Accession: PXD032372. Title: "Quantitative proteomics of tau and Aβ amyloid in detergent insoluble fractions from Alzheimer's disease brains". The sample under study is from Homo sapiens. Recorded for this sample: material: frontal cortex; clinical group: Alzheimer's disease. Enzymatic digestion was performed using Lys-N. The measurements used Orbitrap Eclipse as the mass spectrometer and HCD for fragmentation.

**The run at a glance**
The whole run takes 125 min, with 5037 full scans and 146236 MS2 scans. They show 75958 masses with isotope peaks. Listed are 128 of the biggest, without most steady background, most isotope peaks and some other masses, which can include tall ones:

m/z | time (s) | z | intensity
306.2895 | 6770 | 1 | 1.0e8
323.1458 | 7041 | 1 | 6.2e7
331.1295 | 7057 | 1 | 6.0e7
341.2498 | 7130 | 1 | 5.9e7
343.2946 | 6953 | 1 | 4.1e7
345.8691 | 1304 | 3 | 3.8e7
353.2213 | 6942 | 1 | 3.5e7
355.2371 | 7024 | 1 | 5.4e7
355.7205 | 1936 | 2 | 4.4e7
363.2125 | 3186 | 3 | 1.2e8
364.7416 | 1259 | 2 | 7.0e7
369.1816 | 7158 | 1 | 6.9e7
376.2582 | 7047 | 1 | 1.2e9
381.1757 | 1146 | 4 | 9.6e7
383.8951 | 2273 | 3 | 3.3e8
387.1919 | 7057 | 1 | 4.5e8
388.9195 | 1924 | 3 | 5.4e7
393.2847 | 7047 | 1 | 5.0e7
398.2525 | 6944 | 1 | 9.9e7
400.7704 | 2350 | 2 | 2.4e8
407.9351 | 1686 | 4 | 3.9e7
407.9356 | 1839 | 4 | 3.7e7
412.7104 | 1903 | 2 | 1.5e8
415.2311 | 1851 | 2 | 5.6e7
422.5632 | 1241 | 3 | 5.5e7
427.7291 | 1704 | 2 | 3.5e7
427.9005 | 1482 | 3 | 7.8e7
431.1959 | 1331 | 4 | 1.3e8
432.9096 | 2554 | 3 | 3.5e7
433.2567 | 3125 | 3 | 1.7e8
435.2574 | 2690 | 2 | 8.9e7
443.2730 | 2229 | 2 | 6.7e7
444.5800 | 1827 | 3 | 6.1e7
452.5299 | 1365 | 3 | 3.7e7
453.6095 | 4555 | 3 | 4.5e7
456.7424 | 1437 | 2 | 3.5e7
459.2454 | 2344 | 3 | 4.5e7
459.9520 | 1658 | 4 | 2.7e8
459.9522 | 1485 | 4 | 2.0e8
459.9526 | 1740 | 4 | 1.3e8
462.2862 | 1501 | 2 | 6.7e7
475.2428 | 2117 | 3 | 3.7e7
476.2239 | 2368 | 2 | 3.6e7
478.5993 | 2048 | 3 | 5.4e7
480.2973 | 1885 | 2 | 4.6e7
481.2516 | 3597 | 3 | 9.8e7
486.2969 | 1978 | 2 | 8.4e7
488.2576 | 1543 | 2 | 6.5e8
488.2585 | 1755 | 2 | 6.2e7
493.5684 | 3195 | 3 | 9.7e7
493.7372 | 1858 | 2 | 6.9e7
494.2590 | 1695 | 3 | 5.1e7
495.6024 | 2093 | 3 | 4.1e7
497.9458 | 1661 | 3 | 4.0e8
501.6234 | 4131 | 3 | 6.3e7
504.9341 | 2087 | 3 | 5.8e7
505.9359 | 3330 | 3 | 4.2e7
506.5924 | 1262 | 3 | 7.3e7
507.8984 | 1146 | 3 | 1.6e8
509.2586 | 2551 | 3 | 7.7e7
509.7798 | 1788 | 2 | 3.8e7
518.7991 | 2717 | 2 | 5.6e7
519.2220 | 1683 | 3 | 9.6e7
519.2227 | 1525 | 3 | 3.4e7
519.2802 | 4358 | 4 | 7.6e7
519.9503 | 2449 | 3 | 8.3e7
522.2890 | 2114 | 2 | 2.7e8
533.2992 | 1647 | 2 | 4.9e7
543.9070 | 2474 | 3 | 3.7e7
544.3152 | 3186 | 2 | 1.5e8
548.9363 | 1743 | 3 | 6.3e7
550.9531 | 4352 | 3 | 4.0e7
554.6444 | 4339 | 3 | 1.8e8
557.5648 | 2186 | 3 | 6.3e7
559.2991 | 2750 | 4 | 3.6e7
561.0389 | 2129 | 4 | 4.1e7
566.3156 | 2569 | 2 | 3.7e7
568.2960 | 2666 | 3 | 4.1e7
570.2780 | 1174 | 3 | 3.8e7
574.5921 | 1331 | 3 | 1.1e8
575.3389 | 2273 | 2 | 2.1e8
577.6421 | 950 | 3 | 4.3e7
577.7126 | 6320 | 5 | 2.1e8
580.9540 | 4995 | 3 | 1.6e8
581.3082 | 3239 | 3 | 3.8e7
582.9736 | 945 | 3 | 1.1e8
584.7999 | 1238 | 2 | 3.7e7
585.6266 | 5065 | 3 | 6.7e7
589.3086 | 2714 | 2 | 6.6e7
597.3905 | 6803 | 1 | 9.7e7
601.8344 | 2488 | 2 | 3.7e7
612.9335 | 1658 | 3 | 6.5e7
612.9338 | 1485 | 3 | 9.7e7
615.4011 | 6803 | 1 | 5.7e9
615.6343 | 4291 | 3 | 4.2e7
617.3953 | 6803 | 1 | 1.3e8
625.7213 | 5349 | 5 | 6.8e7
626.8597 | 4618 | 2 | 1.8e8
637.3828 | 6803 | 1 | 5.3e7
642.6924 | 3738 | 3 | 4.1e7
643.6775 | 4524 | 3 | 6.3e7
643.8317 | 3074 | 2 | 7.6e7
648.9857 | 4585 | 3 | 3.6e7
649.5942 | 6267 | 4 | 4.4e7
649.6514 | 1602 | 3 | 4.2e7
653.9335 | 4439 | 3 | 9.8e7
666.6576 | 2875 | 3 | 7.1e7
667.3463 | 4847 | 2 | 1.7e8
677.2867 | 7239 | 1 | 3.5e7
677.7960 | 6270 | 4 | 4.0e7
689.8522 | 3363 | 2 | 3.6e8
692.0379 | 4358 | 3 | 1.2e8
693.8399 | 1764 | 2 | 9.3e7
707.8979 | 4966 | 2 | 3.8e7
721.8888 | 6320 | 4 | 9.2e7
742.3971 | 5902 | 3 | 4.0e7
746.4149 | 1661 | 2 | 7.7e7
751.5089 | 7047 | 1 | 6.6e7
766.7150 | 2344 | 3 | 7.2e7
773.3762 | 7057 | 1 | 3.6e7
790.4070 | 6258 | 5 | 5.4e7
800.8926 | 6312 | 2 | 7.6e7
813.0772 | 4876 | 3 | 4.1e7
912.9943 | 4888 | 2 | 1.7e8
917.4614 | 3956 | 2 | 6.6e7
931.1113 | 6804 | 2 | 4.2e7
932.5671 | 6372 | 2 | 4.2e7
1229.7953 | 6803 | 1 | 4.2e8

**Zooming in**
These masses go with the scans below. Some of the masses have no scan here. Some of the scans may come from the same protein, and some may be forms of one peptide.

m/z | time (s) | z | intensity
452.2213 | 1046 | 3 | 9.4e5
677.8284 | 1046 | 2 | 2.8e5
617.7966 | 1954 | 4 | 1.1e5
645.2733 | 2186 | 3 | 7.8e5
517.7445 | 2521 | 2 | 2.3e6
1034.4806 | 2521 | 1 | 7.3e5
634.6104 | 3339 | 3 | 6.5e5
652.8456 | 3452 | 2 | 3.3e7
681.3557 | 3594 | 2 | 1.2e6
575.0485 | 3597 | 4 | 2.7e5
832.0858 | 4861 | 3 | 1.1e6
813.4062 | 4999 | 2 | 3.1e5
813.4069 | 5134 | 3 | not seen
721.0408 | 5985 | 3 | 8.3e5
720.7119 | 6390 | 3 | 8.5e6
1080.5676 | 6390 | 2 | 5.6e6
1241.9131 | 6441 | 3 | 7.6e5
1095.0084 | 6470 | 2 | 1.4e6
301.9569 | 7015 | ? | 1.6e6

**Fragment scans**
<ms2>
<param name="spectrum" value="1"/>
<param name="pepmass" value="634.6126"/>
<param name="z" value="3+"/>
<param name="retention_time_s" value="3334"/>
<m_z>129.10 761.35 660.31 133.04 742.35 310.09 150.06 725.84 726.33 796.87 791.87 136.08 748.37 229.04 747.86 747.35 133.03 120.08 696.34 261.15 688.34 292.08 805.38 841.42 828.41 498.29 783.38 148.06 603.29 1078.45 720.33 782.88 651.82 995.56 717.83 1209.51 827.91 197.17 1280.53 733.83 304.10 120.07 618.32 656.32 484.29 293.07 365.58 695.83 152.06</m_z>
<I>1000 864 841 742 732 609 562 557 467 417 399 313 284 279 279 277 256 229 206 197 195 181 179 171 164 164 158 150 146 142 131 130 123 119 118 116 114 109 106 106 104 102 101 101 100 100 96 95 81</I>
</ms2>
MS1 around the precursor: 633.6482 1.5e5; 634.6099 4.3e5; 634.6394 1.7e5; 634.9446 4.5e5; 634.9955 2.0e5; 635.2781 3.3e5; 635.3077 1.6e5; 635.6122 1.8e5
Interpreted peaks:
- 150.06: y1 +M
- 310.09: y2 +C[Carbamidomethyl]
- 660.31: b11++
- 725.84: b12++ +M
- 761.35: b13++ +A
- 796.87: b14++ +A
- 292.08: y2-H2O
- 133.04: imm. C(cam)
- 136.08: imm. Y
Putative peptide: KLAEQAERYDDMAAC[Carbamidomethyl]M, high, 90%

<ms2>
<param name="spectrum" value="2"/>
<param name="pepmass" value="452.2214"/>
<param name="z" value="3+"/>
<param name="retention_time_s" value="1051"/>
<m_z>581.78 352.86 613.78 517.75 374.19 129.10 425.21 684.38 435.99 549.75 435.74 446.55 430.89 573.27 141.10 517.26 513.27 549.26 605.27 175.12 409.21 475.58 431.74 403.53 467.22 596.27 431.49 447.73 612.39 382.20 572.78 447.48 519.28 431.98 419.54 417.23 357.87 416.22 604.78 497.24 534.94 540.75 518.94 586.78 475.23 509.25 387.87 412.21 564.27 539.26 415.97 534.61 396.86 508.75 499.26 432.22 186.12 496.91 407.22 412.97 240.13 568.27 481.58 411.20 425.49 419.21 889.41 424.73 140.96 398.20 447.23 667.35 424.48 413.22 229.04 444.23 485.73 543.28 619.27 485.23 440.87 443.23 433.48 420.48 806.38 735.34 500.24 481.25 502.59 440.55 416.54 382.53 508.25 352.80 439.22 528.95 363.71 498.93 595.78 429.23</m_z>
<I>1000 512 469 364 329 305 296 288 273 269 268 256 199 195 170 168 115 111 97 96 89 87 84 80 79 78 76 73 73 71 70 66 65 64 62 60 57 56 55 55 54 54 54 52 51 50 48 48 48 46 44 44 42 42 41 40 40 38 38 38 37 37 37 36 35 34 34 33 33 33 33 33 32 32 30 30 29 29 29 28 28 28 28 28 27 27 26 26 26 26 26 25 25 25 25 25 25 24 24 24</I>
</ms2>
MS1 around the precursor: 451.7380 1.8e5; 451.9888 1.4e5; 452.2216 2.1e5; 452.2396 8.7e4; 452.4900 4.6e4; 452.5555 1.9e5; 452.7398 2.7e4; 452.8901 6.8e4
Interpreted peaks:
- 467.22: y3 +YRE
- 596.27: y4 +E
- 412.21: y6++ +AR
- 485.73: y7++ +M[Oxidation]
- 549.75: y8++ +Q
- 613.78: y9++ +Q
- 735.34: y5-NH3
- 806.38: y6-NH3
- 517.75: y8-CH4SO++
- 540.75: y8-H2O++
- 581.78: y9-CH4SO++
- 604.78: y9-H2O++
- 605.27: y9-NH3++
- 240.13: b2-NH3
- 595.78: b9-NH3++
- 430.89: precursor-CH4SO+++
- 446.55: precursor-NH3+++
Putative peptide: KQQM[Oxidation]AREYRE, very high, 99%

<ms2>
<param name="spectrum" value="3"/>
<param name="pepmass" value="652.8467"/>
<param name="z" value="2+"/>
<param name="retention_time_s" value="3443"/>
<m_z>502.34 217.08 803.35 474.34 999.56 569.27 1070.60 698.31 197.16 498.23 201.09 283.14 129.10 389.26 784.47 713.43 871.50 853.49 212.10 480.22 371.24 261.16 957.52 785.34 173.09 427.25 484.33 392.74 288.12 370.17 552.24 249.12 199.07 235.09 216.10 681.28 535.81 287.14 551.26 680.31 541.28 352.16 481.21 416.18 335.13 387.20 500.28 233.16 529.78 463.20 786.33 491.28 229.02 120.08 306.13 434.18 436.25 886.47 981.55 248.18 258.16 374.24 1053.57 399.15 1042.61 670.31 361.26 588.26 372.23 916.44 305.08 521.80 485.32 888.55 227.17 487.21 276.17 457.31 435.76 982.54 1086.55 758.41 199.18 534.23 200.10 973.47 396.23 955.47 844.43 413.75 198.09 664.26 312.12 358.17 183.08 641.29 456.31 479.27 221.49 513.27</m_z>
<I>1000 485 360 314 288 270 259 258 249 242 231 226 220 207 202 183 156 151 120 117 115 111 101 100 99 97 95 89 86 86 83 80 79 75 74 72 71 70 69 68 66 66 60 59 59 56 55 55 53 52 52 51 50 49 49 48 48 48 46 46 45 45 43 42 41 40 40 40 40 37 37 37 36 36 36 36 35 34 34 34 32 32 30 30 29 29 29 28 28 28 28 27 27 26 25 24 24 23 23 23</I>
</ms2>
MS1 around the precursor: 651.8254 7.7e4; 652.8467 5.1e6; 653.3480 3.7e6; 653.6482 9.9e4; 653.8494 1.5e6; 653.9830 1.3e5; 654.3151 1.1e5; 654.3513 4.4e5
Interpreted peaks:
- 235.09: y2 +ES
- 306.13: y3 +A
- 434.18: y4 +Q
- 803.35: y8
- 916.44: y9 +I
- 276.17: b2 +KF
- 389.26: b3 +L
- 502.34: b4 +I
- 713.43: b6 +PN
- 784.47: b7 +A
- 392.74: b7++
- 871.50: b8 +S
- 436.25: b8++
- 999.56: b9 +Q
- 500.28: b9++
- 1070.60: b10 +A
- 535.81: b10++
- 217.08: y2-H2O
- 288.12: y3-H2O
- 416.18: y4-H2O
- 785.34: y8-H2O
- 786.33: y8-NH3
- 258.16: b2-H2O
- 371.24: b3-H2O
- 372.23: b3-NH3
- 484.33: b4-H2O
- 853.49: b8-H2O
- 427.25: b8-H2O++
- 981.55: b9-H2O
- 982.54: b9-NH3
- 491.28: b9-H2O++
- 1053.57: b10-NH3
- 248.18: a2
- 361.26: a3
- 474.34: a4
- 1042.61: a10
- 173.09: int(AE-CO)
- 183.08: int(AE-H2O)
- 198.09: int(SQ-H2O)
- 199.18: int(LI-CO)
- 200.10: int(QA)
- 201.09: int(AE)
- 212.10: int(PN)
- 216.10: int(SQ)
- 227.17: int(LI)
- 233.16: int(FL-CO)
- 261.16: int(FL)
- 283.14: int(PNA)
- 287.14: int(ASQ)
- 358.17: int(ASQA)
- 370.17: int(PNAS)
- 374.24: int(FLI)
- 396.23: int(IPNA)
- 498.23: int(PNASQ)
- 569.27: int(PNASQA)
- 120.08: imm. F
Putative peptide: KFLIPNASQAES, very high, 99%

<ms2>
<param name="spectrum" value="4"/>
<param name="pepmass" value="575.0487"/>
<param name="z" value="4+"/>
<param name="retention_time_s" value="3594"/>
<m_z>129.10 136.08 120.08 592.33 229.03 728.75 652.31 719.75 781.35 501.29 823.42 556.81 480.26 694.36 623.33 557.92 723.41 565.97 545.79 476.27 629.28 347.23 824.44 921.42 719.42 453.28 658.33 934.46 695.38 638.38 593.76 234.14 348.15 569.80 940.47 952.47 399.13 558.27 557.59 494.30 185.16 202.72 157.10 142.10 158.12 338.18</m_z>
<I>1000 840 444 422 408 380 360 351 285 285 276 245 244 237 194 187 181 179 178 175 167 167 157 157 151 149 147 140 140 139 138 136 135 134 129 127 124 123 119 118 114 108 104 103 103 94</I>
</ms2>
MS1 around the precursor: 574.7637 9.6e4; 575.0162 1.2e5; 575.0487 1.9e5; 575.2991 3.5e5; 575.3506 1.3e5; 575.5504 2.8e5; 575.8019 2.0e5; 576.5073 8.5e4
Interpreted peaks:
- 234.14: y2 +SK
- 347.23: y3 +I
- 476.27: y4 +E
- 623.33: y5 +F
- 823.42: y7 +EA
- 129.10: b2++ +KK
- 556.81: b10++
- 592.33: b11++ +A
- 348.15: int(EAF)
- 120.08: imm. F
- 136.08: imm. Y
Putative peptide: KKGIVDQSQQAYQEAFEISK, high, 90%

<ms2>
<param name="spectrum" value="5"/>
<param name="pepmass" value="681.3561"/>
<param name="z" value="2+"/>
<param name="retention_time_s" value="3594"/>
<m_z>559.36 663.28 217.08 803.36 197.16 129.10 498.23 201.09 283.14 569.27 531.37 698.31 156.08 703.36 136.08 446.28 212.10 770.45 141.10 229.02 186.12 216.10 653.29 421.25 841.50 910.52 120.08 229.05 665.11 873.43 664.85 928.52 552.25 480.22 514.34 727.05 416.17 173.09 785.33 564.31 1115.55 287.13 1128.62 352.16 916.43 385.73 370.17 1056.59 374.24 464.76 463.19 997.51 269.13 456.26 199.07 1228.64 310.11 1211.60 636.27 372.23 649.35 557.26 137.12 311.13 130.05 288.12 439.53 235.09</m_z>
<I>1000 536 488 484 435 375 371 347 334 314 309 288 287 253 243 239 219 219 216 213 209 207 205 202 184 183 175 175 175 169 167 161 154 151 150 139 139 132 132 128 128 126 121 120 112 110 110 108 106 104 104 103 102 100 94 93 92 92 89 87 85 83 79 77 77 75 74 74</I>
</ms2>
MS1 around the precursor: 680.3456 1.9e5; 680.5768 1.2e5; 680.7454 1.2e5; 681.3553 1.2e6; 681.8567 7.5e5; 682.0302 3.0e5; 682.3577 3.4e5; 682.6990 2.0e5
Relative to scan 3, this peptide measures about 57.02 Da heavier. Recurring here: that scan's y2, y8 and y9. Shifted by that mass, divided by the ion's charge: scan 3's b3 to 446.28, b4 to 559.36, b6 to 770.45, b7 to 841.50, b7++ to 421.25.
Interpreted peaks:
- 235.09: y2 +ES
- 803.36: y8
- 916.43: y9 +I
- 186.12: b1 +[Carbamidomethyl]-K
- 446.28: b3 +FL
- 559.36: b4 +I
- 770.45: b6 +PN
- 385.73: b6++
- 841.50: b7 +A
- 421.25: b7++
- 928.52: b8 +S
- 464.76: b8++
- 1056.59: b9 +Q
- 564.31: b10++ +A
- 217.08: y2-H2O
- 288.12: y3-H2O
- 416.17: y4-H2O
- 785.33: y8-H2O
- 910.52: b8-H2O
- 456.26: b8-NH3++
- 531.37: a4
- 283.14: int(PNA)
- 287.13: int(ASQ)
- 370.17: int(PNAS)
- 374.24: int(FLI)
- 498.23: int(PNASQ)
- 569.27: int(PNASQA)
- 120.08: imm. F
Putative peptide: [Carbamidomethyl]-KFLIPNASQAES, moderate, 65%; or K[Carbamidomethyl]FLIPNASQAES, very low, 20%
Localization is not certain.

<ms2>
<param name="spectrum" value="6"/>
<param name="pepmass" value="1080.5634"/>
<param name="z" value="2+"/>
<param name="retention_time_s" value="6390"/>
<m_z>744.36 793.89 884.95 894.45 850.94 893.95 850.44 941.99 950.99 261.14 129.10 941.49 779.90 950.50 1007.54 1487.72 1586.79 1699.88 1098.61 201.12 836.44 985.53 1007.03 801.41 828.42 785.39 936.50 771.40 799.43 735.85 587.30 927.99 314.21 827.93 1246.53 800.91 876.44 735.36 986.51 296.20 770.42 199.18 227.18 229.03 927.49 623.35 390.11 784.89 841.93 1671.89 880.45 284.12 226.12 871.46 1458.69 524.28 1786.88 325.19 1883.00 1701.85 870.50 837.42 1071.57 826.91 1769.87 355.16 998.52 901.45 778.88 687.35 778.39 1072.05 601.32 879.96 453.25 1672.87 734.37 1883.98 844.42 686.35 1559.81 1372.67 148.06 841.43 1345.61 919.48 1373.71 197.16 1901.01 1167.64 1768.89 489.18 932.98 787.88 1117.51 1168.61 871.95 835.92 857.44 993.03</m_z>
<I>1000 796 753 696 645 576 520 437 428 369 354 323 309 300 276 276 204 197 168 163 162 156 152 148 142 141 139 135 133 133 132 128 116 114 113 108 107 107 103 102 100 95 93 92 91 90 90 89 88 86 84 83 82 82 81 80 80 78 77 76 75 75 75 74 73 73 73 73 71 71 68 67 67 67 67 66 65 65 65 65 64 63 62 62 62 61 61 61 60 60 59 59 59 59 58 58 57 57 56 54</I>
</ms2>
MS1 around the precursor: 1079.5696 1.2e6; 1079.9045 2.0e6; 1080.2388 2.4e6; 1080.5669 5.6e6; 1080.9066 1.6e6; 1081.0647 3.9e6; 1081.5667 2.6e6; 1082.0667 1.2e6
Interpreted peaks:
- 148.06: y1 +E
- 261.14: y2 +L
- 1559.81: y13
- 601.32: b5
- 870.50: b7 +LR
- 985.53: b8 +D
- 1098.61: b9 +I
- 1487.72: b12 +C[Carbamidomethyl]ND
- 744.36: b12++
- 1586.79: b13 +V
- 793.89: b13++
- 1699.88: b14 +L
- 850.44: b14++
- 1786.88: b15 +S
- 893.95: b15++
- 950.50: b16++ +L
- 1007.03: b17++ +L
- 770.42: y7-H2O
- 771.40: y13-H2O++
- 835.92: y14-H2O++
- 735.36: b12-H2O++
- 735.85: b12-NH3++
- 784.89: b13-H2O++
- 785.39: b13-NH3++
- 841.43: b14-H2O++
- 841.93: b14-NH3++
- 1768.89: b15-H2O
- 1769.87: b15-NH3
- 884.95: b15-H2O++
- 941.49: b16-H2O++
- 941.99: b16-NH3++
- 998.52: b17-NH3++
- 1072.05: precursor-NH3++
- 199.18: int(LL-CO)
- 201.12: int(LS)
- 227.18: int(LL)
- 296.20: int(LSL-H2O)
- 314.21: int(LSL)
- 390.11: int(C[Carbamidomethyl]ND)
- 489.18: int(C[Carbamidomethyl]NDV)
- 850.94: b14++ isotope
- 894.45: b15++ isotope
- 950.99: b16++ isotope
- 1007.54: b17++ isotope
Putative peptide: KIETELRDIC[Carbamidomethyl]NDVLSLLE, very high, 99%

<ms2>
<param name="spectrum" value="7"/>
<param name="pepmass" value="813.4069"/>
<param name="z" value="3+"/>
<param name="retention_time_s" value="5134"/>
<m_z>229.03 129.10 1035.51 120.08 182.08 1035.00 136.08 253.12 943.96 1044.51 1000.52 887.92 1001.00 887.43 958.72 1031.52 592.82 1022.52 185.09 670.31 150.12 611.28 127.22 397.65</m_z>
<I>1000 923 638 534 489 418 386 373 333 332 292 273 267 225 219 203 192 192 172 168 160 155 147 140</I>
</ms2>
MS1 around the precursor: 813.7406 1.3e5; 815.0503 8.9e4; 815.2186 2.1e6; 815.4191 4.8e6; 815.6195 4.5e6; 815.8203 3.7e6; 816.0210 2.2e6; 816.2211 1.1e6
Interpreted peaks:
- 182.08: y1 +Y
- 253.12: y2 +A
- 1044.51: b10
- 887.43: b16++
- 943.96: b17++ +L
- 1000.52: b18++ +L
- 1035.00: b19-H2O++
- 1035.51: b19-NH3++
- 136.08: imm. Y
- 887.92: b16++ isotope
Putative peptide: KSVTEQ[Deamidated]GAELSNEERNLLSVAY, low, 40%; or KSVTEQGAELSN[Deamidated]EERNLLSVAY, very low, 25%; or KSVTEQGAELSNEERN[Deamidated]LLSVAY, very low, 20%
Localization is not certain.

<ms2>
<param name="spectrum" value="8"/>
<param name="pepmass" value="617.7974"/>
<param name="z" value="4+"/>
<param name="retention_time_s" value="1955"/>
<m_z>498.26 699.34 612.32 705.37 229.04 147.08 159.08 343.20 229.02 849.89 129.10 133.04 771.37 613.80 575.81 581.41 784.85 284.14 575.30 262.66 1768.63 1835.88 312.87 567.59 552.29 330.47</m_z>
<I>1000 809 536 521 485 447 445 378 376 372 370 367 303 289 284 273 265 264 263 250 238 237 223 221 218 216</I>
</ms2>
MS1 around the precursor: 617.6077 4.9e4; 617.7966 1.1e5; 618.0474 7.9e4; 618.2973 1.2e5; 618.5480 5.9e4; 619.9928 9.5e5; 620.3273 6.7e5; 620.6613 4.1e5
Interpreted peaks:
- 498.26: y4
- 612.32: y5 +N
- 699.34: y6 +S
- 343.20: b6++
- 575.30: b10++
- 705.37: b12++ +PY
- 849.89: b14++ +C[Carbamidomethyl]E
- 159.08: int(AS)
- 133.04: imm. C(cam)
- 575.81: b10++ isotope
Putative peptide: KRSEALPEHTPYC[Carbamidomethyl]EASNPRPE, high, 90%

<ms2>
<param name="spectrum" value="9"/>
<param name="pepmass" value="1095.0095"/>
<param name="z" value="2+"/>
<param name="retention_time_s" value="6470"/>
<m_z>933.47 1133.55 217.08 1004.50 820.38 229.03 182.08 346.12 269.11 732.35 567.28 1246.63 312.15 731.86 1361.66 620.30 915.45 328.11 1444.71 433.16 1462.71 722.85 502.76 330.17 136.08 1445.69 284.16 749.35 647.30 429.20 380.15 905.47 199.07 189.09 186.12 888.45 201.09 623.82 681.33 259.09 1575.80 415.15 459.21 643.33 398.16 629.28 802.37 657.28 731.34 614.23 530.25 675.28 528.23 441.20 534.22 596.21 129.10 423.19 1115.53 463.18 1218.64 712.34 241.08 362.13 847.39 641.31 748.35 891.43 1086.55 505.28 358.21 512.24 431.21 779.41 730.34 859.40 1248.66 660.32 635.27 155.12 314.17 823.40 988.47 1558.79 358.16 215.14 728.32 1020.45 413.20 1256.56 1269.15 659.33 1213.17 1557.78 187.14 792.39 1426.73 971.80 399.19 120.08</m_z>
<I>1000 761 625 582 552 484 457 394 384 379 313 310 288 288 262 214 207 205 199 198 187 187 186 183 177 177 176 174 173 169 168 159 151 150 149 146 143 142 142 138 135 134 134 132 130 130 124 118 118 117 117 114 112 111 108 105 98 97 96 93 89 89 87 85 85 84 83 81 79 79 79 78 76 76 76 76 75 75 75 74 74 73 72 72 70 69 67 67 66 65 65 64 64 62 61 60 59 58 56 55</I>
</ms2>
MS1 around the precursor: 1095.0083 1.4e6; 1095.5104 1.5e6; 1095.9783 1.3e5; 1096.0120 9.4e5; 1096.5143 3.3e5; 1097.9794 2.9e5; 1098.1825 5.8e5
Interpreted peaks:
- 182.08: y1 +Y
- 269.11: y2 +S
- 398.16: y3 +E
- 614.23: y5 +SE
- 1256.56: y11
- 358.21: b3 +K[Carbamidomethyl]TA
- 505.28: b4 +F
- 620.30: b5 +D
- 749.35: b6 +E
- 820.38: b7 +A
- 933.47: b8 +I
- 1004.50: b9 +A
- 502.76: b9++
- 1133.55: b10 +E
- 567.28: b10++
- 1246.63: b11 +L
- 623.82: b11++
- 1361.66: b12 +D
- 681.33: b12++
- 1462.71: b13 +T
- 731.86: b13++
- 1575.80: b14 +L
- 380.15: y3-H2O
- 596.21: y5-H2O
- 731.34: b6-H2O
- 802.37: b7-H2O
- 915.45: b8-H2O
- 1115.53: b10-H2O
- 1444.71: b13-H2O
- 1445.69: b13-NH3
- 722.85: b13-H2O++
- 1557.78: b14-H2O
- 1558.79: b14-NH3
- 779.41: b14-H2O++
- 823.40: b15-NH3++
- 792.39: a7
- 905.47: a8
- 1218.64: a11
- 187.14: int(TL-CO)
- 189.09: int(DT-CO)
- 199.07: int(DT-H2O)
- 201.09: int(EA)
- 215.14: int(TL)
- 217.08: int(DT)
- 241.08: int(EE-H2O)
- 259.09: int(EE)
- 312.15: int(LDT-H2O)
- 314.17: int(EAI)
- 328.11: int(SEE-H2O)
- 330.17: int(LDT)
- 346.12: int(SEE)
- 429.20: int(DEAI)
- 431.21: int(TLSE)
- 433.16: int(SEES)
- 459.21: int(ELDT)
- 463.18: int(AFDE)
- 120.08: imm. F
- 136.08: imm. Y
- 732.35: b13++ isotope
Putative peptide: K[Carbamidomethyl]TAFDEAIAELDTLSEESY, low, 60%; or [Carbamidomethyl]-KTAFDEAIAELDTLSEESY, very low, 25%
Localization is not certain.

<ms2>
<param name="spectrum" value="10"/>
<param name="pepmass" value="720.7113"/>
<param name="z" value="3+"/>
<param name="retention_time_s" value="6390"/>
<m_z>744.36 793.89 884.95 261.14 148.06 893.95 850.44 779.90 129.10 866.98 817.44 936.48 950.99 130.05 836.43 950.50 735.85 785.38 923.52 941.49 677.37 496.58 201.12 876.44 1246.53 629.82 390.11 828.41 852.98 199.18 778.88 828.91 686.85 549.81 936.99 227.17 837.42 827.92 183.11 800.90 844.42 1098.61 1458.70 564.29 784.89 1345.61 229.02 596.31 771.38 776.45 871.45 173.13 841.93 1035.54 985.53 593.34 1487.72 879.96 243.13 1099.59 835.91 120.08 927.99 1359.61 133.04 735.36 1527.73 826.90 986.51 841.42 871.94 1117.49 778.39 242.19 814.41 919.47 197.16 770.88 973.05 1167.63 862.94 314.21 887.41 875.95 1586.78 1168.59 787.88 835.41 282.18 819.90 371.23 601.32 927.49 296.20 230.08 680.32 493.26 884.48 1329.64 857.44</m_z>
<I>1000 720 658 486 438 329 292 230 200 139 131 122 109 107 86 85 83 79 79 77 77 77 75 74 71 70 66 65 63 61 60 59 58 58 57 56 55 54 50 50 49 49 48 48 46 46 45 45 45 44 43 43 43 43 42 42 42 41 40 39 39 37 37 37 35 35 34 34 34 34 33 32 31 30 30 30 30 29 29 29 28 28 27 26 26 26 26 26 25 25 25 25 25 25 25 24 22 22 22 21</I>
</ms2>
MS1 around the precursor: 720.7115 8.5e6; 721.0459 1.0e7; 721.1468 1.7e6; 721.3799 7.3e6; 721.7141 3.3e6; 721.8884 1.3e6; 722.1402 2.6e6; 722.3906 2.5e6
The same neutral mass as scan 6, at another charge and at about the same time. Shared peaks include that scan's b12++, b13, b13++, b14++, b15++, b16++, y1 and y2.
Interpreted peaks:
- 148.06: y1 +E
- 261.14: y2 +L
- 242.19: b2 +KI
- 371.23: b3 +E
- 601.32: b5 +TE
- 985.53: b8 +LRD
- 1098.61: b9 +I
- 549.81: b9++
- 629.82: b10++ +C[Carbamidomethyl]
- 686.85: b11++ +N
- 1487.72: b12 +D
- 744.36: b12++
- 1586.78: b13 +V
- 793.89: b13++
- 850.44: b14++ +L
- 893.95: b15++ +S
- 950.50: b16++ +L
- 130.05: y1-H2O
- 243.13: y2-H2O
- 884.48: y8-H2O
- 835.91: y14-H2O++
- 735.36: b12-H2O++
- 735.85: b12-NH3++
- 784.89: b13-H2O++
- 785.38: b13-NH3++
- 841.42: b14-H2O++
- 841.93: b14-NH3++
- 884.95: b15-H2O++
- 941.49: b16-H2O++
- 173.13: int(LS-CO)
- 183.11: int(LS-H2O)
- 199.18: int(LL-CO)
- 201.12: int(LS)
- 227.17: int(LL)
- 230.08: int(ND)
- 296.20: int(LSL-H2O)
- 314.21: int(LSL)
- 390.11: int(C[Carbamidomethyl]ND)
- 133.04: imm. C(cam)
- 950.99: b16++ isotope
Putative peptide: KIETELRDIC[Carbamidomethyl]NDVLSLLE, very high, 99%
Likely also present: KLHVDPENFRLLGNVLVC[Carbamidomethyl]VLARNFG, charge 4, m/z 720.90; its peaks: y5 564.29, b5 593.34, y6 677.37, y9 1035.54

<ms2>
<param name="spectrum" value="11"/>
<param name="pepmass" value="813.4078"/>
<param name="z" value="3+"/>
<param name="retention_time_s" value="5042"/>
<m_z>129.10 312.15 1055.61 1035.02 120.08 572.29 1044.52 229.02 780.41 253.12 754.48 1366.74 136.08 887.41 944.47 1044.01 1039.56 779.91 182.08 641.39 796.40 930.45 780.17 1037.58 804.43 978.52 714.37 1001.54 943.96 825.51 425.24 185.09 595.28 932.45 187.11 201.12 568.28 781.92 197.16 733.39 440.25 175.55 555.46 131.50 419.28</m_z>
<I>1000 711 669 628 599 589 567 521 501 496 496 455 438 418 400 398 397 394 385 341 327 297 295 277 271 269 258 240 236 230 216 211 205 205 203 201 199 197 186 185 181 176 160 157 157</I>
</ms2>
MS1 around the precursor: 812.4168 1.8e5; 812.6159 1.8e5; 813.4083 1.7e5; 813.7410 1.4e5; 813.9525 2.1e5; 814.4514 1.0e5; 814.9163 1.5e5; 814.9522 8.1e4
Interpreted peaks:
- 182.08: y1 +Y
- 253.12: y2 +A
- 930.45: b9
- 887.41: b16++
- 943.96: b17++ +L
- 1044.01: b19++ +LS
- 1035.02: b19-H2O++
- 136.08: imm. Y
- 944.47: b17++ isotope
Putative peptide: KSVTEQGAELSN[Deamidated]EERNLLSVAY, low, 45%; or KSVTEQGAELSNEERN[Deamidated]LLSVAY, very low, 30%
Localization is not certain.

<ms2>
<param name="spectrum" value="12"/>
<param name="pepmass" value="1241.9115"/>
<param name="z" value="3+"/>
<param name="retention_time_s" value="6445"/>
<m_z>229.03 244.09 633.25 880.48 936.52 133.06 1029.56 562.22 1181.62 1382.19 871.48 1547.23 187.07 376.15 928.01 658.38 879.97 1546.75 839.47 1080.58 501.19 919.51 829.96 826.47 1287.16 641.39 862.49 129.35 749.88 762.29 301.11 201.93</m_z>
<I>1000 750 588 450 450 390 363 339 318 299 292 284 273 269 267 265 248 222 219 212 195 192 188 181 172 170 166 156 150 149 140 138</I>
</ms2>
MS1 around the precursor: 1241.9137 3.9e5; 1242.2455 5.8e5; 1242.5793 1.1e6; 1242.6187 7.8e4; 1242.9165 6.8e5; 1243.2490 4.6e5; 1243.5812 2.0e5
Interpreted peaks:
- 133.06: y1 +N
- 376.15: y4 +GGE
- 562.22: y6 +GE
- 633.25: y7 +A
- 762.29: y8 +E
- 658.38: b6
- 879.97: b15++
- 936.52: b16++ +L
- 1029.56: b17++ +W
- 244.09: y2-H2O
- 301.11: y3-H2O
- 928.01: b16-NH3++
- 1287.16: b22-NH3++
- 187.07: int(GE)
- 880.48: b15++ isotope
Putative peptide: KDSTLIM[Oxidation]QLLRDNLTLWTSDTQGDEAEAGEGGEN, high, 90%

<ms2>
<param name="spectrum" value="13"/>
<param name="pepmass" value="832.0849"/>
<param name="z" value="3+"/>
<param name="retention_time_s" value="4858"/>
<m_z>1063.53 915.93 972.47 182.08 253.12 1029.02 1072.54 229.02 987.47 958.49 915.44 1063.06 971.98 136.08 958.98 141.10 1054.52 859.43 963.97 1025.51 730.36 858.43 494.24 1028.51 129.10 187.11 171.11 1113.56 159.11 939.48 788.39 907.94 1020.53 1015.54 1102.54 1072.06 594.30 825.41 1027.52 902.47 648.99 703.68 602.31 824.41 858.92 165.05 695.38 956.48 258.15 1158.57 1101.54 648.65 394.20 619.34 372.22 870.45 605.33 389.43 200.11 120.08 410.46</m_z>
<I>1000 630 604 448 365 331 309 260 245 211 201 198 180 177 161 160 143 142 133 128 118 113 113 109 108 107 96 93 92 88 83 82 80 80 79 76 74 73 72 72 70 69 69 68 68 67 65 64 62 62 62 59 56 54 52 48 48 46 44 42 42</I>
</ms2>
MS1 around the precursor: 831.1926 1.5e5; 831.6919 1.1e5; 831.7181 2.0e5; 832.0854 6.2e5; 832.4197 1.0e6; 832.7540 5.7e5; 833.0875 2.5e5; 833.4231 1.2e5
Interpreted peaks:
- 182.08: y1 +Y
- 253.12: y2 +A
- 372.22: b3 +[Carbamidomethyl]-KSV
- 602.31: b5 +TE
- 394.20: b7++ +QG
- 858.43: b8 +A
- 987.47: b9 +E
- 494.24: b9++
- 594.30: b11++ +LS
- 915.44: b16++
- 971.98: b17++ +L
- 1028.51: b18++ +L
- 1102.54: y20-H2O++
- 1063.53: b19-NH3++
- 258.15: int(SVA)
- 136.08: imm. Y
Putative peptide: [Carbamidomethyl]-KSVTEQGAELSNEERNLLSVAY, very low, 30%; or KSVTE[Carbamidomethyl]QGAELSNEERNLLSVAY, very low, 15%; or K[Carbamidomethyl]SVTEQGAELSNEERNLLSVAY, very low, 15%
Localization is not certain.

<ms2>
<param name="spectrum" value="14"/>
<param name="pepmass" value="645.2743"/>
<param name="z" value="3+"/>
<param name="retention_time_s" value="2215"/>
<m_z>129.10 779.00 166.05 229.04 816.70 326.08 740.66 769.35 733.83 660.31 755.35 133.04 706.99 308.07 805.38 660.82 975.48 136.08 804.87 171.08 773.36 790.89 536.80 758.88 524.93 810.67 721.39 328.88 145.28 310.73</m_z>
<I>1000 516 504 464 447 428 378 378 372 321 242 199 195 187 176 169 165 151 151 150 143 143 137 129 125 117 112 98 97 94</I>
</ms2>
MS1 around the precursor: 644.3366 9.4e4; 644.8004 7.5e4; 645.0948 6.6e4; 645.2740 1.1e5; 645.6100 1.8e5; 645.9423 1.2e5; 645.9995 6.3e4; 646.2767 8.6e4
Interpreted peaks:
- 166.05: y1 +M[Oxidation]
- 326.08: y2 +C[Carbamidomethyl]
- 660.31: b11++
- 733.83: b12++ +M[Oxidation]
- 769.35: b13++ +A
- 804.87: b14++ +A
- 308.07: y2-H2O
- 133.04: imm. C(cam)
- 136.08: imm. Y
Putative peptide: KLAEQAERYDDM[Oxidation]AAC[Carbamidomethyl]M[Oxidation], high, 90%

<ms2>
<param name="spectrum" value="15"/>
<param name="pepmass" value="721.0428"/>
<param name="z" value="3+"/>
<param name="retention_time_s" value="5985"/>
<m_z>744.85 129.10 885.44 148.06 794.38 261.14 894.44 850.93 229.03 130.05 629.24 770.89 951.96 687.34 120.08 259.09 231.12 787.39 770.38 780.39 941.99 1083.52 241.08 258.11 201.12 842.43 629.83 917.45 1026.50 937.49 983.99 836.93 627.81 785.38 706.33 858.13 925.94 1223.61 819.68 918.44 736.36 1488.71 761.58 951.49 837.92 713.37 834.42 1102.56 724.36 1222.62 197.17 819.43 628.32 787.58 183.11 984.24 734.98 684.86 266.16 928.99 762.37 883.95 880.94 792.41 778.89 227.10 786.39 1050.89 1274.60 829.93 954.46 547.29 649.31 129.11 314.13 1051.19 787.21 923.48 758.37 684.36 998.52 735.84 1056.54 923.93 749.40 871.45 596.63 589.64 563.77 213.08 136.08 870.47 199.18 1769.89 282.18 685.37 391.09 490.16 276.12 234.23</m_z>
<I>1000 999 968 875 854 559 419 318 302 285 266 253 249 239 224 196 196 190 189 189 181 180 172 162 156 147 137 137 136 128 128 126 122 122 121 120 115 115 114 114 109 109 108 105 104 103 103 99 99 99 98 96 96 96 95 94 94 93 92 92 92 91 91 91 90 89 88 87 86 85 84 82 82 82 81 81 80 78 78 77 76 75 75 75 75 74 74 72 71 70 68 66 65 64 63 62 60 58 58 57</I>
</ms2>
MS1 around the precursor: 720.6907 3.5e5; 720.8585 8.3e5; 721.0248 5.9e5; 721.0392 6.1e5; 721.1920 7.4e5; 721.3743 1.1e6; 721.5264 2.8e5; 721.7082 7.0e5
Compared with scan 6, this peptide measures about 0.99 Da heavier. Shared peaks include scan 6's y1 and y2. Shifted by that mass, divided by the ion's charge: scan 6's b12 to 1488.71, b12++ to 744.85, b13++ to 794.38, b14++ to 850.93, b15++ to 894.44.
Interpreted peaks:
- 148.06: y1 +E
- 261.14: y2 +L
- 629.83: b10++
- 687.34: b11++ +N[Deamidated]
- 1488.71: b12 +D
- 744.85: b12++
- 794.38: b13++ +V
- 850.93: b14++ +L
- 894.44: b15++ +S
- 130.05: y1-H2O
- 735.84: b12-H2O++
- 785.38: b13-H2O++
- 941.99: b16-H2O++
- 998.52: b17-H2O++
- 183.11: int(LS-H2O)
- 201.12: int(LS)
- 391.09: int(C[Carbamidomethyl]N[Deamidated]D)
- 490.16: int(C[Carbamidomethyl]N[Deamidated]DV)
- 129.11: imm. R
Putative peptide: KIETELRDIC[Carbamidomethyl]N[Deamidated]DVLSLLE, very high, 98%

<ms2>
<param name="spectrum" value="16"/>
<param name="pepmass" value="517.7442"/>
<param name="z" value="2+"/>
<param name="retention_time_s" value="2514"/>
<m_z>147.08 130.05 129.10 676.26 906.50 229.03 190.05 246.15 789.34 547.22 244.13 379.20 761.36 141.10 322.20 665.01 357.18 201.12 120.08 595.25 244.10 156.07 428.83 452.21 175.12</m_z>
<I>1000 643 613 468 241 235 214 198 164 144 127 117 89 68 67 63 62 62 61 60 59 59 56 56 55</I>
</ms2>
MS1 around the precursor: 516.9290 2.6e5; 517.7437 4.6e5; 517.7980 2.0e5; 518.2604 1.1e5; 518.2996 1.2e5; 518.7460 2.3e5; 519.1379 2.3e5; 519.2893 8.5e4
Interpreted peaks:
- 147.08: y1 +Q
- 246.15: y2 +V
- 190.05: b1 +[Acetyl]-M[Oxidation]
- 547.22: b4 +DKN
- 676.26: b5 +E
- 789.34: b6 +L
- 130.05: y1-NH3
- 244.13: int(DK)
- 357.18: int(NEL)
Putative peptide: [Acetyl]-M[Oxidation]DKNELVQ, very high, 99%

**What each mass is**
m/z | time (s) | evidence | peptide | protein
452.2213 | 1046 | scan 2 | KQQM[Oxidation]AREYRE | YWHAZ
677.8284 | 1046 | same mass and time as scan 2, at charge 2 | KQQM[Oxidation]AREYRE | YWHAZ
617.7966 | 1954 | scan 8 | KRSEALPEHTPYC[Carbamidomethyl]EASNPRPE | CEP170B
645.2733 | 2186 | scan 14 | KLAEQAERYDDM[Oxidation]AAC[Carbamidomethyl]M[Oxidation] | YWHAZ
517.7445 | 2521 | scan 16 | [Acetyl]-M[Oxidation]DKNELVQ | YWHAZ
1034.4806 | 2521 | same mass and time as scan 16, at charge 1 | [Acetyl]-M[Oxidation]DKNELVQ | YWHAZ
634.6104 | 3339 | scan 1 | KLAEQAERYDDMAAC[Carbamidomethyl]M | YWHAZ
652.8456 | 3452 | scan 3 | KFLIPNASQAES | YWHAZ
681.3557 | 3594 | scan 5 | [Carbamidomethyl]-KFLIPNASQAES (site uncertain) | YWHAZ
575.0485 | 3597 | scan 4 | KKGIVDQSQQAYQEAFEISK | YWHAZ
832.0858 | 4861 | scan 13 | [Carbamidomethyl]-KSVTEQGAELSNEERNLLSVAY (only a guess) | YWHAZ, if the peptide is right
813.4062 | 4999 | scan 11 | KSVTEQGAELSN[Deamidated]EERNLLSVAY (only a guess) | YWHAZ, if the peptide is right
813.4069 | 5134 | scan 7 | KSVTEQ[Deamidated]GAELSNEERNLLSVAY (site uncertain) | YWHAZ
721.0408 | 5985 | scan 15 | KIETELRDIC[Carbamidomethyl]N[Deamidated]DVLSLLE | YWHAZ
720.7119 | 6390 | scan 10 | KIETELRDIC[Carbamidomethyl]NDVLSLLE | YWHAZ
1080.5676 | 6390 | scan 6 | KIETELRDIC[Carbamidomethyl]NDVLSLLE | YWHAZ
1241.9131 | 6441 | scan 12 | KDSTLIM[Oxidation]QLLRDNLTLWTSDTQGDEAEAGEGGEN | YWHAZ
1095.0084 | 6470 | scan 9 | K[Carbamidomethyl]TAFDEAIAELDTLSEESY (site uncertain) | YWHAZ
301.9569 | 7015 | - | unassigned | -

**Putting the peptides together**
- Scans 1, 2, 3, 4, 5, 6, 7, 9, 10, 12, 14, 15 and 16: 9 peptides of 14-3-3 protein zeta/delta (YWHAZ, P63104). These scans cover residues 1-8, 11-48, 75-114, 138-157 and 193-245 of its 245 residues. Scans 11 and 13 may belong here too.